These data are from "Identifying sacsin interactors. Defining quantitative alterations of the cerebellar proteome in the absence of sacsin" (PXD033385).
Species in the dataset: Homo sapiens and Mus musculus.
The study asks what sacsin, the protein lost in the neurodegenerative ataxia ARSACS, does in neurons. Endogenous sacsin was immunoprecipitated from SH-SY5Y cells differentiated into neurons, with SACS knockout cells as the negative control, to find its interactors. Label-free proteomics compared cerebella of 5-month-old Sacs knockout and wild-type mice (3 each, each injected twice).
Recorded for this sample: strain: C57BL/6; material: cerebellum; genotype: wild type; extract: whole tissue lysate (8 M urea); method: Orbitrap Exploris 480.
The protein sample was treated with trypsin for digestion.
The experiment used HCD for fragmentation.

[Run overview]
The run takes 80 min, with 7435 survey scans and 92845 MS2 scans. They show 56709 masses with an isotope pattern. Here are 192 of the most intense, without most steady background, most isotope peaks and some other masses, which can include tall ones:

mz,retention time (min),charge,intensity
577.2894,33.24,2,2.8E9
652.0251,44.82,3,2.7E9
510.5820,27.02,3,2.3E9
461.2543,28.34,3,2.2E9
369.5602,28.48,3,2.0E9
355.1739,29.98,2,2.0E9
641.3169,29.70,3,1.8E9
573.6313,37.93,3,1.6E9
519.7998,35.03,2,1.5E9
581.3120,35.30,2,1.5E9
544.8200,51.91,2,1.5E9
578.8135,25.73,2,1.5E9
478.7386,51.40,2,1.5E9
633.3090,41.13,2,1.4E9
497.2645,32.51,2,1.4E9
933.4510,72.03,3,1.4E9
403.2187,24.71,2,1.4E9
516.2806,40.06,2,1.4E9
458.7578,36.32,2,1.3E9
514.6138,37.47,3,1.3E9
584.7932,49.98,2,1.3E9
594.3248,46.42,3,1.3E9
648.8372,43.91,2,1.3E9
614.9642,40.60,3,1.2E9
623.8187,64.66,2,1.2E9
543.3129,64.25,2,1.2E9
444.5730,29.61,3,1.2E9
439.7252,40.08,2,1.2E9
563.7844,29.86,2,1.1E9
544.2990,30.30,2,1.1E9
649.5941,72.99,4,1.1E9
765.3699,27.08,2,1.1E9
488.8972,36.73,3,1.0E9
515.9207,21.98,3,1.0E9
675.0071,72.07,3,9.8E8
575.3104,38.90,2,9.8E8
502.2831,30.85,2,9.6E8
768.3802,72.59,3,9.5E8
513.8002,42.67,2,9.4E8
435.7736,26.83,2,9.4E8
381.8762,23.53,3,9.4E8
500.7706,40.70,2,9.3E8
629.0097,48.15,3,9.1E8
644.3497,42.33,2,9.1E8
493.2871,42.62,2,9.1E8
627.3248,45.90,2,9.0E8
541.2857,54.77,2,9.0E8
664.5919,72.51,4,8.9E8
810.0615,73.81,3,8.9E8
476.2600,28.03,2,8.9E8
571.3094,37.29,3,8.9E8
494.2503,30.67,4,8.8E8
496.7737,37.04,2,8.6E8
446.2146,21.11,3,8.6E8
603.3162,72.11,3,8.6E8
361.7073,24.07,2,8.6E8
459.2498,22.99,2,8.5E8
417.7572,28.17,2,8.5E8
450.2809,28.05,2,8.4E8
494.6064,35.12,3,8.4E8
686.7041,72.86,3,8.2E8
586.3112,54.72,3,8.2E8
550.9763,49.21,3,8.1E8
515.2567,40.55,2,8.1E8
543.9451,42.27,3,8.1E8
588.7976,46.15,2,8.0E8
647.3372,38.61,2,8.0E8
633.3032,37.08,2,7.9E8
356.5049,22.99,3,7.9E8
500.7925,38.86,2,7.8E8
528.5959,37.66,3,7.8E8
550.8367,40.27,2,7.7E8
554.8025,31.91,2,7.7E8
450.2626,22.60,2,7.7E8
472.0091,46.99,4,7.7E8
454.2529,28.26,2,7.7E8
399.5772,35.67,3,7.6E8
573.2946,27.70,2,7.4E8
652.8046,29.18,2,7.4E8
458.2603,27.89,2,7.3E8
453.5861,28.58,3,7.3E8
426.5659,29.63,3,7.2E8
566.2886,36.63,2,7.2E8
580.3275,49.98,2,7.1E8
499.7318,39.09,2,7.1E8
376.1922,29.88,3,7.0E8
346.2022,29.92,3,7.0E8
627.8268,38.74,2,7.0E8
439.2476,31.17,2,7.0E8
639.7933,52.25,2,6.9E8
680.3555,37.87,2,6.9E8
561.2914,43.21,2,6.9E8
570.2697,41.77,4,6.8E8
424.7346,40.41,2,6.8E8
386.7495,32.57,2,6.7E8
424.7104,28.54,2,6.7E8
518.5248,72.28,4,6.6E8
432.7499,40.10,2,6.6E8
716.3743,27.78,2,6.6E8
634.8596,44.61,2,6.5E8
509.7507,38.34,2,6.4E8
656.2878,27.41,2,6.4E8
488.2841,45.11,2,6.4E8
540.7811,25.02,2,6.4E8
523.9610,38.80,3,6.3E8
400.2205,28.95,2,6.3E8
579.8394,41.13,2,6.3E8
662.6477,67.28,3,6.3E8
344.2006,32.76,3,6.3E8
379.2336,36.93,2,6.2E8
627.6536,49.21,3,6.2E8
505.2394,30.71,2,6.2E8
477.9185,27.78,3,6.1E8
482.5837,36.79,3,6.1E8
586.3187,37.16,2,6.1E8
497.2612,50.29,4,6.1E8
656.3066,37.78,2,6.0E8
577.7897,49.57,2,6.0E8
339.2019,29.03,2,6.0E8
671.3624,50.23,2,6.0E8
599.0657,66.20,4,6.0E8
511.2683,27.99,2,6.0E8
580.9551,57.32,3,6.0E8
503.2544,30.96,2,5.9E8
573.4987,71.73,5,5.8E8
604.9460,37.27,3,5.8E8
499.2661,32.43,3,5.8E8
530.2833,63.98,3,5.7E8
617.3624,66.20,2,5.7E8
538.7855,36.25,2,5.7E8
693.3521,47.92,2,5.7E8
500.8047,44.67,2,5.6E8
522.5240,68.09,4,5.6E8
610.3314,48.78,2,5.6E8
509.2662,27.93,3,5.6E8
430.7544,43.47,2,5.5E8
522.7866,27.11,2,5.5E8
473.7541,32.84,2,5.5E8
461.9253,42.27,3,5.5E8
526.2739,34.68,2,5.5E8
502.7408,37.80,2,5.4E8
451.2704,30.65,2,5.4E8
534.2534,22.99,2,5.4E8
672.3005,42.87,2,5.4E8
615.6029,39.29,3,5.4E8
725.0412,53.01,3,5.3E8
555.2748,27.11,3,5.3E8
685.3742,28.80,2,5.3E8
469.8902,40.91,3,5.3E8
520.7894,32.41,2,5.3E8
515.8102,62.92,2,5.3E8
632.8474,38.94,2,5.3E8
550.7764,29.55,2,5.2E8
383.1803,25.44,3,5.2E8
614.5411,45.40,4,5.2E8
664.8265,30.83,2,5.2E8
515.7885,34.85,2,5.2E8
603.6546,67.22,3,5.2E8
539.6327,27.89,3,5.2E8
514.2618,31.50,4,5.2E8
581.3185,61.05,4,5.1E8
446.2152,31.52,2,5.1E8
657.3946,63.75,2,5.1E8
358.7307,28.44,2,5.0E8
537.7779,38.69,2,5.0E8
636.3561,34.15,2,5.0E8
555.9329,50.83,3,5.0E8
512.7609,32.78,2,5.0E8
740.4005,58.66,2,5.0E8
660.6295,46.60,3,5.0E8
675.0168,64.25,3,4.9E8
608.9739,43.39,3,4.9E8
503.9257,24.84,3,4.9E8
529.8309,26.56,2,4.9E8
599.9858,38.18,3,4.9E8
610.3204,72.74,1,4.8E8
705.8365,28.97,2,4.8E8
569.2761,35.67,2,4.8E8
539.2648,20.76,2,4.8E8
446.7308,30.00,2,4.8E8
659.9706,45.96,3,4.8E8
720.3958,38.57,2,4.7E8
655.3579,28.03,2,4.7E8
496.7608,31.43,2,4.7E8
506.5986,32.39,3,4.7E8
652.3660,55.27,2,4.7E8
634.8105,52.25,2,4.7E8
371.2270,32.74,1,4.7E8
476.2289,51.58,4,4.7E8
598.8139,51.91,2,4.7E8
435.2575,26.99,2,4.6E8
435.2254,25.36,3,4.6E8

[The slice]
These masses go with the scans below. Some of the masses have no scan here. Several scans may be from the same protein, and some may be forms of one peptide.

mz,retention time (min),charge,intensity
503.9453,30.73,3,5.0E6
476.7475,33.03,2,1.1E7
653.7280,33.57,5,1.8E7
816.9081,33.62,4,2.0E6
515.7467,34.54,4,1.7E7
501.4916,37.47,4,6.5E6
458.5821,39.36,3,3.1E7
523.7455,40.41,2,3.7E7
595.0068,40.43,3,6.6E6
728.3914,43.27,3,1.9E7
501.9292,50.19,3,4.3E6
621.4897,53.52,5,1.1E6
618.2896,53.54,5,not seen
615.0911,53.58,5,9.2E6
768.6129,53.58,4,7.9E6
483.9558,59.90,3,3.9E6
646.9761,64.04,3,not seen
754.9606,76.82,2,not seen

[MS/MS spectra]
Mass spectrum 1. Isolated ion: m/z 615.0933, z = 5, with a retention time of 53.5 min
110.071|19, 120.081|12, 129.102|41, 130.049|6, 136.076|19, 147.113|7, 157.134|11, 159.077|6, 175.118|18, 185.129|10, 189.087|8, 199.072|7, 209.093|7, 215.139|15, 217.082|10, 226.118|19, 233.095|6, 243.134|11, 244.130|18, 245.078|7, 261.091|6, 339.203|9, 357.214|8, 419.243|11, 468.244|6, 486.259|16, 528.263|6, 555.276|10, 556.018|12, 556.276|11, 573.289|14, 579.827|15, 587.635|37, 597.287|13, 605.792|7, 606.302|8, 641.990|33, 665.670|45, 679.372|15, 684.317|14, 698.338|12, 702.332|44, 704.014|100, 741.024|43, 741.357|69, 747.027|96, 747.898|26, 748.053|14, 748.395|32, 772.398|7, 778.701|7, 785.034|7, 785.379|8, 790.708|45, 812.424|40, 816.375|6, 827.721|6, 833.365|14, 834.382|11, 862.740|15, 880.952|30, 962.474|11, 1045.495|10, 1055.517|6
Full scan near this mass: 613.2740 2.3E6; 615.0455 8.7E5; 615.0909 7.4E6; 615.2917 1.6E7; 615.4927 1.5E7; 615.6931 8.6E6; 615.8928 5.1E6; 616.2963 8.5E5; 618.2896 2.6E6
Assignment: DKLESEMEDAYHEHQANLLRQDLMR
Posterior probability: 0.99
Matched peaks:
704.014,y17^3
747.027,y18^3
665.670,y16^3
790.708,y19^3
702.332,b6
812.424,y13^2
587.635,y14^3
641.990,y15^3
748.395,y12^2 isotope
880.952,y14^2
747.898,y12^2
226.118,b2-H2O
110.071,imm H
136.076,imm Y
244.130,b2
175.118,y1
486.259,b4
862.740,y21^3
579.827,y9^2
215.139,int. LE-CO
679.372,y11^2
833.365,b7
573.289,b5
684.317,b6-H2O
243.134,int. LE
419.243,y3
962.474,y15^2
217.082,int. ES
555.276,b5-H2O
339.203,b3-H2O
357.214,b3
189.087,int. ES-CO
245.078,int. ED
199.072,int. ES-H2O
468.244,b4-H2O
261.091,int. EM
233.095,int. EM-CO
1055.517,y17^2

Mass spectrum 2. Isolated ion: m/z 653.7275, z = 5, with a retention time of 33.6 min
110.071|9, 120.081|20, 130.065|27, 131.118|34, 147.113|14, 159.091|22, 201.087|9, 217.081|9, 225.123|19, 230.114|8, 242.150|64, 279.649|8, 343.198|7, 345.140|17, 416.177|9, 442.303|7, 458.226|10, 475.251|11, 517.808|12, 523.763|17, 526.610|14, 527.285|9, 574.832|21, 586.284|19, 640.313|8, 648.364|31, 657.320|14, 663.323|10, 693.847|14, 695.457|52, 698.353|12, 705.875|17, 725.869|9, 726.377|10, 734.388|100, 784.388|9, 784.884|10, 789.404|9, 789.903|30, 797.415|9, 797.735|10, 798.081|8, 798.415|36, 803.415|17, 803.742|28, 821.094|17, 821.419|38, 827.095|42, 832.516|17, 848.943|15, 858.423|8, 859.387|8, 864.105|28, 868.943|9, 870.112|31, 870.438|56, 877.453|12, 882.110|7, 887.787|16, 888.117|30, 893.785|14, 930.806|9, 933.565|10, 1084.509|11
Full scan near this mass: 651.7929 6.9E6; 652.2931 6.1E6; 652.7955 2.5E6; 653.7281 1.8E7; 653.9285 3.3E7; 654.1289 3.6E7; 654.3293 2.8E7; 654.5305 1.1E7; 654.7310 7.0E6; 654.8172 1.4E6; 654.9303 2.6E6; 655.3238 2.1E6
Assignment: LQTDQAEASRPQWGTQGDFNTTHPRPVVK
Posterior probability: 0.99
Matched peaks:
734.388,y13^2
242.150,b2
695.457,y6
827.095,y22^3
798.415,y14^2
870.112,y23^3
648.364,y11^2
789.903,y14-NH3^2
803.742,y21^3 isotope
159.091,imm W
574.832,y10^2
120.081,imm F
225.123,b2-NH3
586.284,b5
803.415,y21^3
832.516,y7
345.140,int. QTD
705.875,y12^2
848.943,y15^2
147.113,y1
657.320,b6
893.785,y24^3
517.808,y9^2
877.453,y16^2
663.323,b12^2
726.377,y13-NH3^2 isotope
784.884,b14^2
933.565,y8
458.226,b4
789.404,y14-H2O^2
217.081,int. TD
416.177,int. TDQA
725.869,y13-NH3^2
110.071,imm H
201.087,int. AE
868.943,y16-NH3^2
230.114,int. QT
343.198,b3
442.303,y4

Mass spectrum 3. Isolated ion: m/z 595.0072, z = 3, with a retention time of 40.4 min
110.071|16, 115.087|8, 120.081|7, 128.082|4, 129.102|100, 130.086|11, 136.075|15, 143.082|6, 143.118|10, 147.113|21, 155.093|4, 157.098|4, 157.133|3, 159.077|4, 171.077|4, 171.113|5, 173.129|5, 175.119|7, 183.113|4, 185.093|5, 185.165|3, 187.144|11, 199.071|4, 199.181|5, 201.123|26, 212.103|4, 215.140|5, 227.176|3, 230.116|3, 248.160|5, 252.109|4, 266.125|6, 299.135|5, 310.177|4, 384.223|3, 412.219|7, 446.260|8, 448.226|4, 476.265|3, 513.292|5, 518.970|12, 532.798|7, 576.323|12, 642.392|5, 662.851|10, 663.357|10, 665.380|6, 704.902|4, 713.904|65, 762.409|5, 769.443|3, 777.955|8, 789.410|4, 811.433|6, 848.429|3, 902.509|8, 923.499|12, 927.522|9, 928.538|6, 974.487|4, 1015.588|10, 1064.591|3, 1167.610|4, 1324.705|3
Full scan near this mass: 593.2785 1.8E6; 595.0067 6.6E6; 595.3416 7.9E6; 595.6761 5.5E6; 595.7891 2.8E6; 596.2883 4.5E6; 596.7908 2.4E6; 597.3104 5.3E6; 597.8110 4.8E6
Assignment: DIKPSNILLDRSGNIK
Posterior probability: 0.99
Matched peaks:
129.102,y1-H2O
713.904,y13^2
201.123,a2
147.113,y1
518.970,y14^3
130.086,y1-NH3
1015.588,y9
902.509,y8
777.955,y14^2
412.219,int. PSNI
665.380,y12^2
299.135,int. PSN
762.409,b14^2
704.902,y13-H2O^2
789.410,y7
769.443,y14-NH3^2

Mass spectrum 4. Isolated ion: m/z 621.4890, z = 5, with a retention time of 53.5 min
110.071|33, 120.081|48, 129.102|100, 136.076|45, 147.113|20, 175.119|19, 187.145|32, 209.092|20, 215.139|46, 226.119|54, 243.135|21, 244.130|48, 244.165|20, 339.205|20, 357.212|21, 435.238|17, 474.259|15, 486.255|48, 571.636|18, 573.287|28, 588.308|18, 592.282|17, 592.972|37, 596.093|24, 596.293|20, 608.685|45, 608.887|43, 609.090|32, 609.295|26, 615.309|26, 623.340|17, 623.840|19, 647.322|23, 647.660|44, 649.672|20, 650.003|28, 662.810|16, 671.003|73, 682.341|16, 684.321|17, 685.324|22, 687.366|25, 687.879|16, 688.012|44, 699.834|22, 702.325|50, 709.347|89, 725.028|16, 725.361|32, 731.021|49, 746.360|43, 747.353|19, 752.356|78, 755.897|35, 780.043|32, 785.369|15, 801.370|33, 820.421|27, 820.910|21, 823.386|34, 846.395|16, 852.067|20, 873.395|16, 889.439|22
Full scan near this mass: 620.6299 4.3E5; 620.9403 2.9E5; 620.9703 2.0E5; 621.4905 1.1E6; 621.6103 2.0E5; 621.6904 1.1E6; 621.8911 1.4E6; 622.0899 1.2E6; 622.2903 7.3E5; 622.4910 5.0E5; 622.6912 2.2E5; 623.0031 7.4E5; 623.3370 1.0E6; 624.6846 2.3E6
Relative to scan 1, the neutral mass is about 31.98 Da heavier. The peaks in common include scan 1's b2, b3, b4, b5, b6 and y1. Shifted by that mass, divided by the ion's charge: scan 1's y19^3 to 801.370, y21^3 to 873.395.
Assignment: DKLESEM[Oxidation]EDAYHEHQANLLRQDLM[Oxidation]R
Posterior probability: 0.99
Matched peaks:
709.347,y17^3
752.356,y18^3
671.003,y16^3
226.119,b2-H2O
702.325,b6
486.255,b4
244.130,b2
215.139,int. LE-CO
136.076,imm Y
647.660,y15^3 isotope
592.972,y14^3
755.897,y12^2
110.071,imm H
801.370,y19^3
573.287,b5
820.421,y13^2
687.366,y11^2
647.322,y15^3
243.135,int. LE
357.212,b3
852.067,b21^3
339.205,b3-H2O
175.119,y1
623.840,y10^2 isotope
684.321,b6-H2O
623.340,y10^2
435.238,y3
873.395,y21^3
474.259,y7^2
785.369,b7-CH4SO

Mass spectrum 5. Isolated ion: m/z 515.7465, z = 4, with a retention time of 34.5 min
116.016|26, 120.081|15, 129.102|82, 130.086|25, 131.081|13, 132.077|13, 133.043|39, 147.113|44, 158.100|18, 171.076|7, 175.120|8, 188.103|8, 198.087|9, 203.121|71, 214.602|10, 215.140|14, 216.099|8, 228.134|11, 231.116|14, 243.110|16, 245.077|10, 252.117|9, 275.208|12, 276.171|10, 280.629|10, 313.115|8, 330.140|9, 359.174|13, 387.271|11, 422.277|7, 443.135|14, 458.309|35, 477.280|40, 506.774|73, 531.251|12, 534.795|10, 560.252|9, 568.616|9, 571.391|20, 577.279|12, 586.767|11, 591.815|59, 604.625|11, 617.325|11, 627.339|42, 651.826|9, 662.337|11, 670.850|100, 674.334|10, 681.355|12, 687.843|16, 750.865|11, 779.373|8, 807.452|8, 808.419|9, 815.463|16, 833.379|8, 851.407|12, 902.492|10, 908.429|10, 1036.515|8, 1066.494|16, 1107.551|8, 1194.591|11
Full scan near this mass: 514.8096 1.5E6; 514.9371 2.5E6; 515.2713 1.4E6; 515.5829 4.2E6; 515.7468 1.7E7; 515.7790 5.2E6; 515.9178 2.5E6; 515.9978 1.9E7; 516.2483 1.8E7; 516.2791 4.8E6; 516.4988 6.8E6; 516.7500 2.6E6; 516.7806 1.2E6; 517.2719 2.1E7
Assignment: MVQSGGC[Carbamidomethyl]SANDFREVFKK
Posterior probability: 0.99
Matched peaks:
670.850,y11^2
129.102,y1-H2O
203.121,a2
591.815,y9^2
147.113,y1
627.339,y10^2
477.280,y7^2
133.043,imm C(cam)
130.086,y1-NH3
120.081,imm F
231.116,b2
359.174,b3
275.208,y2
851.407,y15^2
662.337,y11-NH3^2
750.865,y12^2
228.134,int. VQ
534.795,y8^2
276.171,int. FK
560.252,b6
330.140,int. QSGG
779.373,y13^2
422.277,y3
Apparently also in the isolation window: QSDELALVR (2+), giving y1 175.120, b2 216.099, y3 387.271, y4 458.309, y5 571.391, y7 815.463, y8 902.492

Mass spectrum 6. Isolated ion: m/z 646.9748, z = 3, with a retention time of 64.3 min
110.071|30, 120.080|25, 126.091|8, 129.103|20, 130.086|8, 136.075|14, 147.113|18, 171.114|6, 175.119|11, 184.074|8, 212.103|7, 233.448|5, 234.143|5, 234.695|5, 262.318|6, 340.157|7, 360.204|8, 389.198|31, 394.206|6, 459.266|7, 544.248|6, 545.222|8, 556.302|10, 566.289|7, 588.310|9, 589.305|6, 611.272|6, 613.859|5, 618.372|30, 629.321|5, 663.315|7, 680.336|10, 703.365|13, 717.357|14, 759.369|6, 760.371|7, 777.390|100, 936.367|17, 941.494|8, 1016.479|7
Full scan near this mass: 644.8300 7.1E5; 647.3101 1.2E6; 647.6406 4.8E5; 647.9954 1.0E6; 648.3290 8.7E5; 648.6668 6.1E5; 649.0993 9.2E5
Assignment: VSENDFEDLLPNQGFSK
Posterior probability: 0.90
Matched peaks:
777.390,y7
389.198,y7^2
120.080,imm F
129.103,y1-H2O
147.113,y1
936.367,b8
680.336,y6
130.086,y1-NH3
545.222,b5
212.103,int. PN
663.315,y6-NH3
566.289,y5
760.371,y7-NH3
759.369,y7-H2O
544.248,int. PNQGF
234.143,y2

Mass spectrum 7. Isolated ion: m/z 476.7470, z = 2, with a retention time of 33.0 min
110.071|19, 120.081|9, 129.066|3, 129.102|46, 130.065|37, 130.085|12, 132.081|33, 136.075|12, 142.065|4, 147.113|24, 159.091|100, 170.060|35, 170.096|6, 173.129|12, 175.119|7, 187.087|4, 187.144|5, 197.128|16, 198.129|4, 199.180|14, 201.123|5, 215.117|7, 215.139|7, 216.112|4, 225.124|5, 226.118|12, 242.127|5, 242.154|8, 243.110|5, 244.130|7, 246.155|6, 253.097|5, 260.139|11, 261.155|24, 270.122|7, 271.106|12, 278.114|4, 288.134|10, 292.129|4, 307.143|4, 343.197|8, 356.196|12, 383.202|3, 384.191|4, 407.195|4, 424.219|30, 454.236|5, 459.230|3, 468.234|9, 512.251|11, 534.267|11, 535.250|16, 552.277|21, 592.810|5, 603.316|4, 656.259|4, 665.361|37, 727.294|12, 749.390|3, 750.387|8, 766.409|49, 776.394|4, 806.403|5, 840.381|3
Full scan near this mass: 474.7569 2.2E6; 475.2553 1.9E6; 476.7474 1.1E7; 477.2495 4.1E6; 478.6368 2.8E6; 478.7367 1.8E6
Assignment: WTIQYNK
Posterior probability: 0.99
Matched peaks:
159.091,imm W
766.409,y6
129.102,y1-H2O
665.361,y5
424.219,y3
261.155,y2
147.113,y1
552.277,y4
197.128,int. TI-H2O
535.250,y4-NH3
136.075,imm Y
130.085,y1-NH3
260.139,a2
534.267,y4-H2O
512.251,b4-NH3
288.134,b2
468.234,precursor-NH3^2
343.197,int. TIQ
270.122,b2-H2O
215.139,int. TI
244.130,y2-NH3
187.144,int. TI-CO
278.114,int. YN
292.129,int. QY
407.195,y3-NH3

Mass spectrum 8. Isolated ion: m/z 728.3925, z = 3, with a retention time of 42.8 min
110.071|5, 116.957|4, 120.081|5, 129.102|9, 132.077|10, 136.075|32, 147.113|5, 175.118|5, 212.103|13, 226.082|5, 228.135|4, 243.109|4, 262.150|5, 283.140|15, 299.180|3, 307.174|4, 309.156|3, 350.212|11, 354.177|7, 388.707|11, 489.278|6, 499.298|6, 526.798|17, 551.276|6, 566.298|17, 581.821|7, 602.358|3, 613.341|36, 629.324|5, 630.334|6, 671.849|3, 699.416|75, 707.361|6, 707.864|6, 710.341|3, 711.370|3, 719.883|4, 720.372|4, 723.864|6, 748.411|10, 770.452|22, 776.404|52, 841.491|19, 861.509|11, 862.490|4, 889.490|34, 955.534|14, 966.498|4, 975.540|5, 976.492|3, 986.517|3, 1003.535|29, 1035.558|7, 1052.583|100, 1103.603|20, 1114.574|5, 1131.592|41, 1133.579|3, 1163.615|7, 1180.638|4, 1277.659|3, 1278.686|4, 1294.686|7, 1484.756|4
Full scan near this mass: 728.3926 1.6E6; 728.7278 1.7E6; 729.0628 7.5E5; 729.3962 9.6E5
Assignment: RAASLNYLNQPNAAPLQVSR
Posterior probability: 0.99
Matched peaks:
1052.583,y10
699.416,y6
776.404,b7
1131.592,b10
613.341,b6
889.490,b8
136.075,imm Y
1003.535,b9
770.452,y7
841.491,y8
526.798,y10^2
566.298,b10^2
283.140,int. PNA
955.534,y9
212.103,int. PN
350.212,y6^2
388.707,b7^2
748.411,a7
581.821,y11-H2O^2
1035.558,y10-NH3
354.177,int. PNAA
1294.686,y12
1163.615,y11-NH3
707.864,b13^2 isotope
499.298,b5
489.278,y4
707.361,b13^2
1114.574,b10-NH3
975.540,a9
175.118,y1
262.150,y2
307.174,b6^2
228.135,int. LN
243.109,int. NQ
1484.756,b14
1180.638,y11
671.849,b12^2
1277.659,y12-NH3
602.358,y5
299.180,b3
986.517,b9-NH3

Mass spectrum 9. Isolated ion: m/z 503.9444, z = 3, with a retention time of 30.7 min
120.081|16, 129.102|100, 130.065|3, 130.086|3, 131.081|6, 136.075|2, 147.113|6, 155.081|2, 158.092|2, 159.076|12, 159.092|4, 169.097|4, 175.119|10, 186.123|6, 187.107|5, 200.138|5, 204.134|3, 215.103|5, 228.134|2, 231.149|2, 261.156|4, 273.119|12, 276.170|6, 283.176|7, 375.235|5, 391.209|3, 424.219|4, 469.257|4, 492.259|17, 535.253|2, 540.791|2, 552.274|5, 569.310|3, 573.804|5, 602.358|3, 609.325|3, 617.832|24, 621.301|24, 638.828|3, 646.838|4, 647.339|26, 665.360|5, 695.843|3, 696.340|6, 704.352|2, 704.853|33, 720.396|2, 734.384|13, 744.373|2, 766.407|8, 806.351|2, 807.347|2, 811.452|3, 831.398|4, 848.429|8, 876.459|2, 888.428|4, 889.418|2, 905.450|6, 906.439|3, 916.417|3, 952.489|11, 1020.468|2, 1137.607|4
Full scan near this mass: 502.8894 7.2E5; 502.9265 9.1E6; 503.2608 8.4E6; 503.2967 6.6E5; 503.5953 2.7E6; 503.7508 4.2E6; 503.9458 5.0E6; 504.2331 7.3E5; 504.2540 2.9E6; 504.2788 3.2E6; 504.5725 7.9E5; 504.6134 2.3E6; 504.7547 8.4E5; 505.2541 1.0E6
Relative to scan 7, this peptide measures about 557.33 Da heavier. Recurring here: that scan's y1, y2, y3, y4, y5 and y6.
Assignment: FKPGKWTIQYNK
Posterior probability: 0.99
Matched peaks:
129.102,y1-H2O
617.832,y10^2
120.081,imm F
952.489,y7
766.407,y6
283.176,int. KPG
131.081,y2^2
147.113,y1
276.170,b2
665.360,y5
552.274,y4
261.156,y2
424.219,y3
159.092,imm W
469.257,int. PGKW
1137.607,y9
609.325,y10-NH3^2
569.310,y9^2
130.086,y1-NH3
535.253,y4-NH3
540.791,y8^2
136.075,imm Y

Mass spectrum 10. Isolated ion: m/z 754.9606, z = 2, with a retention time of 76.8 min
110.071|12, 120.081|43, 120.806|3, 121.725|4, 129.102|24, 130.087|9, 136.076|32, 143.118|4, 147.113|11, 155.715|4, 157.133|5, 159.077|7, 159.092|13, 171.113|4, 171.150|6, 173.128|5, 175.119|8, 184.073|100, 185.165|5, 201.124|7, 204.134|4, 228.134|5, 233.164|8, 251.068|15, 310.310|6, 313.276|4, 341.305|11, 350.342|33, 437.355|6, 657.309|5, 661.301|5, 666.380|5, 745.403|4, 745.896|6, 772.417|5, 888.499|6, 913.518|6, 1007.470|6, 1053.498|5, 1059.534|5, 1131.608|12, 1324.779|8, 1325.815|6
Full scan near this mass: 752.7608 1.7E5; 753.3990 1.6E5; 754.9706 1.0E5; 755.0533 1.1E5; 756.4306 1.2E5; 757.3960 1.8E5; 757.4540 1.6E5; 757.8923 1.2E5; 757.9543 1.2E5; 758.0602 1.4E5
Assignment: unknown

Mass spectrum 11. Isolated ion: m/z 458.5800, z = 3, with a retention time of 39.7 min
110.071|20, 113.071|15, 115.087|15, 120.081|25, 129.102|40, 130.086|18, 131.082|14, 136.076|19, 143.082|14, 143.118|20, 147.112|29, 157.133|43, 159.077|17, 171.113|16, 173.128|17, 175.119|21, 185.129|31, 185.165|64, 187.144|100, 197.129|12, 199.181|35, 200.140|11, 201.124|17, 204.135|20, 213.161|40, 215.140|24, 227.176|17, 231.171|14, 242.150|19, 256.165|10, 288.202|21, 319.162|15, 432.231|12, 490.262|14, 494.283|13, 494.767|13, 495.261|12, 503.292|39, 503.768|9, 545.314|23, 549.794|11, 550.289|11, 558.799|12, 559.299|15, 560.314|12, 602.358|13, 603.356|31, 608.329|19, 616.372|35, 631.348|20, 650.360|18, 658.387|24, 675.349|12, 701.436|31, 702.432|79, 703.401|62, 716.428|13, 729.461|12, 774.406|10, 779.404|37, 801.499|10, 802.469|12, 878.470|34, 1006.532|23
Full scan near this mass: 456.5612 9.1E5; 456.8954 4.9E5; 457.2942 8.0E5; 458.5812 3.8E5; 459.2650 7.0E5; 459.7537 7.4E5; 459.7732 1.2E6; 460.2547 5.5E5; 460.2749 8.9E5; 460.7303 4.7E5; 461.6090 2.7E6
Assignment: GTVEEEIIERAK
Posterior probability: 0.99
Matched peaks:
129.102,y1-H2O
503.292,y4
616.372,y5
147.112,y1
608.329,y10^2
130.086,y1-NH3
201.124,y2-NH3
159.077,b2
559.299,y9^2 isotope
131.082,a2
494.283,y8^2
729.461,y6
558.799,y9^2
550.289,y9-NH3^2
549.794,y9-H2O^2
200.140,y2-H2O

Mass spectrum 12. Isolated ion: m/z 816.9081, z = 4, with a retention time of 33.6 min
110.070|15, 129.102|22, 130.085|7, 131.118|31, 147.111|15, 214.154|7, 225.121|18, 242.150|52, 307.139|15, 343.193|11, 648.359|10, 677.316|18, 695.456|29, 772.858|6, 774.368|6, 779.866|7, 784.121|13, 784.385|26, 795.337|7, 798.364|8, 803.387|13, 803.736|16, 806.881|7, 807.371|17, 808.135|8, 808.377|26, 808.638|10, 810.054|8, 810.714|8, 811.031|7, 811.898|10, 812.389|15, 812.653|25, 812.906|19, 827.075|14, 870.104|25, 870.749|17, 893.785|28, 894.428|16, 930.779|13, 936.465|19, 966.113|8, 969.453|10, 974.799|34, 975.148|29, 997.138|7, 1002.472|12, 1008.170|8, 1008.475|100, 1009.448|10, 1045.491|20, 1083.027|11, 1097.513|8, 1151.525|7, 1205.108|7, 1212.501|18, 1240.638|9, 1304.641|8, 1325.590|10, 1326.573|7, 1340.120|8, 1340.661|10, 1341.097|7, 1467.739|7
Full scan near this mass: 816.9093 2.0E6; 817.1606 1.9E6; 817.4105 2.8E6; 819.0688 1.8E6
The same neutral mass as scan 2, at another charge and at about the same time. Recurring here: scan 2's b2, b3, y1, y6, y11^2, y22^3, y23^3 and y24^3.
Assignment: LQTDQAEASRPQWGTQGDFNTTHPRPVVK
Posterior probability: 0.90
Matched peaks:
1008.475,y27^3
242.150,b2
974.799,y26^3
695.456,y6
893.785,y24^3
812.653,precursor-NH3^4
870.104,y23^3
129.102,y1-H2O
936.465,y25^3
812.906,precursor-NH3^4 isotope
225.121,b2-NH3
147.111,y1
812.389,precursor-H2O^4
110.070,imm H
827.075,y22^3
1083.027,y19^2
343.193,b3
1325.590,b24-NH3^2
648.359,y11^2
1304.641,y23^2
130.085,y1-NH3
214.154,a2
1467.739,y13

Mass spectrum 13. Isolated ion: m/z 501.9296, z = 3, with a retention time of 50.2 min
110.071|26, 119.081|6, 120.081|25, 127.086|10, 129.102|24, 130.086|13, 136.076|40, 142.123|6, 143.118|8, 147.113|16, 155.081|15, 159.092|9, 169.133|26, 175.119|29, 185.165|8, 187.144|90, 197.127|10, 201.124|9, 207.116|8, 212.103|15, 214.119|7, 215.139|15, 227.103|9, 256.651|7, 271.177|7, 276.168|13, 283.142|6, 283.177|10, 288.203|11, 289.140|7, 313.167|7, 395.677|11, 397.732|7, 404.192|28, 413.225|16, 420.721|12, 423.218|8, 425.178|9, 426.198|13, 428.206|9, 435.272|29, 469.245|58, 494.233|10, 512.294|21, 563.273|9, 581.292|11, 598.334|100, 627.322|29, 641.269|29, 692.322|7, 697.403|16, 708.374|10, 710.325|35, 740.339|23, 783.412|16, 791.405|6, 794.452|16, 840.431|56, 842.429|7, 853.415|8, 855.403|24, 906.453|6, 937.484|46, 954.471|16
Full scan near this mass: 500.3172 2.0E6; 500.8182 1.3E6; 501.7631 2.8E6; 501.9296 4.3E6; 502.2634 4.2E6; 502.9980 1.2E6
Assignment: WVHSAEPVYFLR
Posterior probability: 0.99
Matched peaks:
598.334,y4
136.076,imm Y
710.325,b6
175.119,y1
435.272,y3
404.192,b7^2
110.071,imm H
120.081,imm F
697.403,y5
794.452,y6
288.203,y2
563.273,b5-H2O
159.092,imm W
425.178,int. HSAE
423.218,b3
397.732,y6^2
692.322,b6-H2O
271.177,y2-NH3
906.453,b8

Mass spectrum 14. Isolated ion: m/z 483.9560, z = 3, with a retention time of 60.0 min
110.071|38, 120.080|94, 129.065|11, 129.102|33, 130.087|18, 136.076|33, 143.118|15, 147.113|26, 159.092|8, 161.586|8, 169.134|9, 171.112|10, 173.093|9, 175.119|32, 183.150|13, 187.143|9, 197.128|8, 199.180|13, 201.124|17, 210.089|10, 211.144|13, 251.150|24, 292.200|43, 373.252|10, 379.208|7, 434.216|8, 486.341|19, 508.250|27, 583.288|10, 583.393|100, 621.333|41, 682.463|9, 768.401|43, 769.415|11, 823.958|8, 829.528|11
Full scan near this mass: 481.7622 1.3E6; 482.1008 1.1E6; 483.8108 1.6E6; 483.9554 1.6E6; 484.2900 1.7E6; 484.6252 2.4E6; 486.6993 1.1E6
Assignment: HLQEIFVPLVVR
Posterior probability: 0.99
Matched peaks:
583.393,y5
120.080,imm F
292.200,y5^2
768.401,b6
621.333,b5
110.071,imm H
175.119,y1
508.250,b4
251.150,b2
486.341,y4
183.150,int. PL-CO
211.144,int. PL
829.528,y7
373.252,y3
682.463,y6
169.134,int. VP-CO
197.128,int. VP
379.208,b3

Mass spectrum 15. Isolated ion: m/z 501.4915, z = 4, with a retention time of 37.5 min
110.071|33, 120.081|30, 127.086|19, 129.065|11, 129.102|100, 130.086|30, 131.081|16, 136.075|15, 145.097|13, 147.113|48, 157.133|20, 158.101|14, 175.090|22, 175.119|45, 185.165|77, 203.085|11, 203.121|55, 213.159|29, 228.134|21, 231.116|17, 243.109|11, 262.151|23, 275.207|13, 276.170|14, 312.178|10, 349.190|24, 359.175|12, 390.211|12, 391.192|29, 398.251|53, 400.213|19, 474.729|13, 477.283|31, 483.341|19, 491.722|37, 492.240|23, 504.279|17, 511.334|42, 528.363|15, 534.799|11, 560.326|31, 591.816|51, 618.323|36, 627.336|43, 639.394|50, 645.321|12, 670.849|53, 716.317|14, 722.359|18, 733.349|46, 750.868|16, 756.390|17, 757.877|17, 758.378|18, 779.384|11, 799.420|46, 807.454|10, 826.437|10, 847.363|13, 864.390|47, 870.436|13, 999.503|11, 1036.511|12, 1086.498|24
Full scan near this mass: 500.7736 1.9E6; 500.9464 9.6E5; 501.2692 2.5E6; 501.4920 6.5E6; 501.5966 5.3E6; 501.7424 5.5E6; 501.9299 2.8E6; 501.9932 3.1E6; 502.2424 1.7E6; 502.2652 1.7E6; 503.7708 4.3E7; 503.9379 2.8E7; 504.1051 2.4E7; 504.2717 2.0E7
Compared with scan 5, the neutral mass is about 57.02 Da lighter. The peaks in common include scan 5's b3, y1, y2, y7^2, y8^2, y9^2, y10^2 and y11^2. Moved by the same mass, divided by the ion's charge: that scan's y12^2 to 722.359, y13^2 to 750.868.
Assignment: MVQSGGCSANDFREVFKK
Posterior probability: 0.99
Matched peaks:
129.102,y1-H2O
203.121,a2
670.849,y11^2
591.816,y9^2
147.113,y1
627.336,y10^2
618.323,y10-H2O^2
477.283,y7^2
120.081,imm F
130.086,y1-NH3
722.359,y12^2
231.116,b2
504.279,int. EVFK
750.868,y13^2
275.207,y2
359.175,b3
534.799,y8^2
779.384,y14^2

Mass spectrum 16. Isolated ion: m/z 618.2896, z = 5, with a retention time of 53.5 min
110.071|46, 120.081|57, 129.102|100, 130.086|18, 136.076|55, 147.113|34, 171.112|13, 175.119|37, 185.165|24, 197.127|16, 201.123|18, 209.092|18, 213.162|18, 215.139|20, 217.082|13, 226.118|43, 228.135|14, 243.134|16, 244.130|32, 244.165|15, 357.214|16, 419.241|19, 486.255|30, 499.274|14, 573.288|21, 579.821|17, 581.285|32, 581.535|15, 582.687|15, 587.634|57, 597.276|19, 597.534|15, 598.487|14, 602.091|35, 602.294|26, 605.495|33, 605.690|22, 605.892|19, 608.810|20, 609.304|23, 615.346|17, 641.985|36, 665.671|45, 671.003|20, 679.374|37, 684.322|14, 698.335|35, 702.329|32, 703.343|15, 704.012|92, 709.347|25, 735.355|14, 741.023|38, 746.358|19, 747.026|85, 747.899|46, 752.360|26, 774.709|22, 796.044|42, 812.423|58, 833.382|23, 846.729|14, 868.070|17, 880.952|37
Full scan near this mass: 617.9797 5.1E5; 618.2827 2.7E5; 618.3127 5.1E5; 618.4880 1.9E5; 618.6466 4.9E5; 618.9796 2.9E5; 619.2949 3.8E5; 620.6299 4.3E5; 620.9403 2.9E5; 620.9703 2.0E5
Against scan 4, this peptide measures about 16.00 Da lighter. Recurring here: scan 4's b2, b3, b4, b5, b6 and y1. Shifted by that mass, divided by the ion's charge: scan 4's y3 to 419.241, y10^2 to 615.346, y11^2 to 679.374, y12^2 to 747.899, y13^2 to 812.423.
Assignment: DKLESEM[Oxidation]EDAYHEHQANLLRQDLMR
Posterior probability: 0.99
Matched peaks:
704.012,y17^3
747.026,y18^3
812.423,y13^2
587.634,y14^3
136.076,imm Y
110.071,imm H
747.899,y12^2
665.671,y16^3
226.118,b2-H2O
796.044,y19^3
679.374,y11^2
880.952,y14^2
175.119,y1
641.985,y15^3
605.495,precursor-CH4SO^5
702.329,b6
244.130,b2
486.255,b4
605.690,precursor-CH4SO^5 isotope
573.288,b5
215.139,int. LE-CO
419.241,y3
605.892,precursor-CH4SO^5 2nd isotope
579.821,y9^2
868.070,y21^3
615.346,y10^2
357.214,b3
243.134,int. LE
228.135,int. NL
684.322,b6-H2O
217.082,int. ES

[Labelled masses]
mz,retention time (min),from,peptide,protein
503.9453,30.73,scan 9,FKPGKWTIQYNK,Mthfd1
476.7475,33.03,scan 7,WTIQYNK,Mthfd1
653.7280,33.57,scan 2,LQTDQAEASRPQWGTQGDFNTTHPRPVVK,Cadps2
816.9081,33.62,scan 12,LQTDQAEASRPQWGTQGDFNTTHPRPVVK,Cadps2
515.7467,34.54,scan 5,MVQSGGC[Carbamidomethyl]SANDFREVFKK,Cadps2
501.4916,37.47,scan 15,MVQSGGCSANDFREVFKK,Cadps2
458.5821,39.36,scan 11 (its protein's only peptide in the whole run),GTVEEEIIERAK,Chd2 (rests on one peptide)
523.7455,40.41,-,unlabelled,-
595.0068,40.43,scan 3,DIKPSNILLDRSGNIK,Map2k4
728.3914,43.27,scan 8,RAASLNYLNQPNAAPLQVSR,Klc4
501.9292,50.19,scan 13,WVHSAEPVYFLR,Igsf21
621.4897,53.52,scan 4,DKLESEM[Oxidation]EDAYHEHQANLLRQDLM[Oxidation]R,Sfpq
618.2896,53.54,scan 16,DKLESEM[Oxidation]EDAYHEHQANLLRQDLMR,Sfpq
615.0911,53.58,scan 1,DKLESEMEDAYHEHQANLLRQDLMR,Sfpq
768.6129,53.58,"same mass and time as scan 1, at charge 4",DKLESEMEDAYHEHQANLLRQDLMR,Sfpq
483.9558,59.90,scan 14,HLQEIFVPLVVR,Cadps2
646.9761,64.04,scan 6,VSENDFEDLLPNQGFSK,Gak
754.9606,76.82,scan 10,unlabelled,-

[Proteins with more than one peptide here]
- Scans 2, 5, 12, 14 and 15: 3 peptides of Calcium-dependent secretion activator 2 (Cadps2, Q8BYR5). These scans cover residues 165-182, 401-429 and 927-938 of its 1297 residues.
- Scans 7 and 9: 2 peptides of C-1-tetrahydrofolate synthase, cytoplasmic (Mthfd1, Q922D8). These scans cover residues 298-309 of its 935 residues.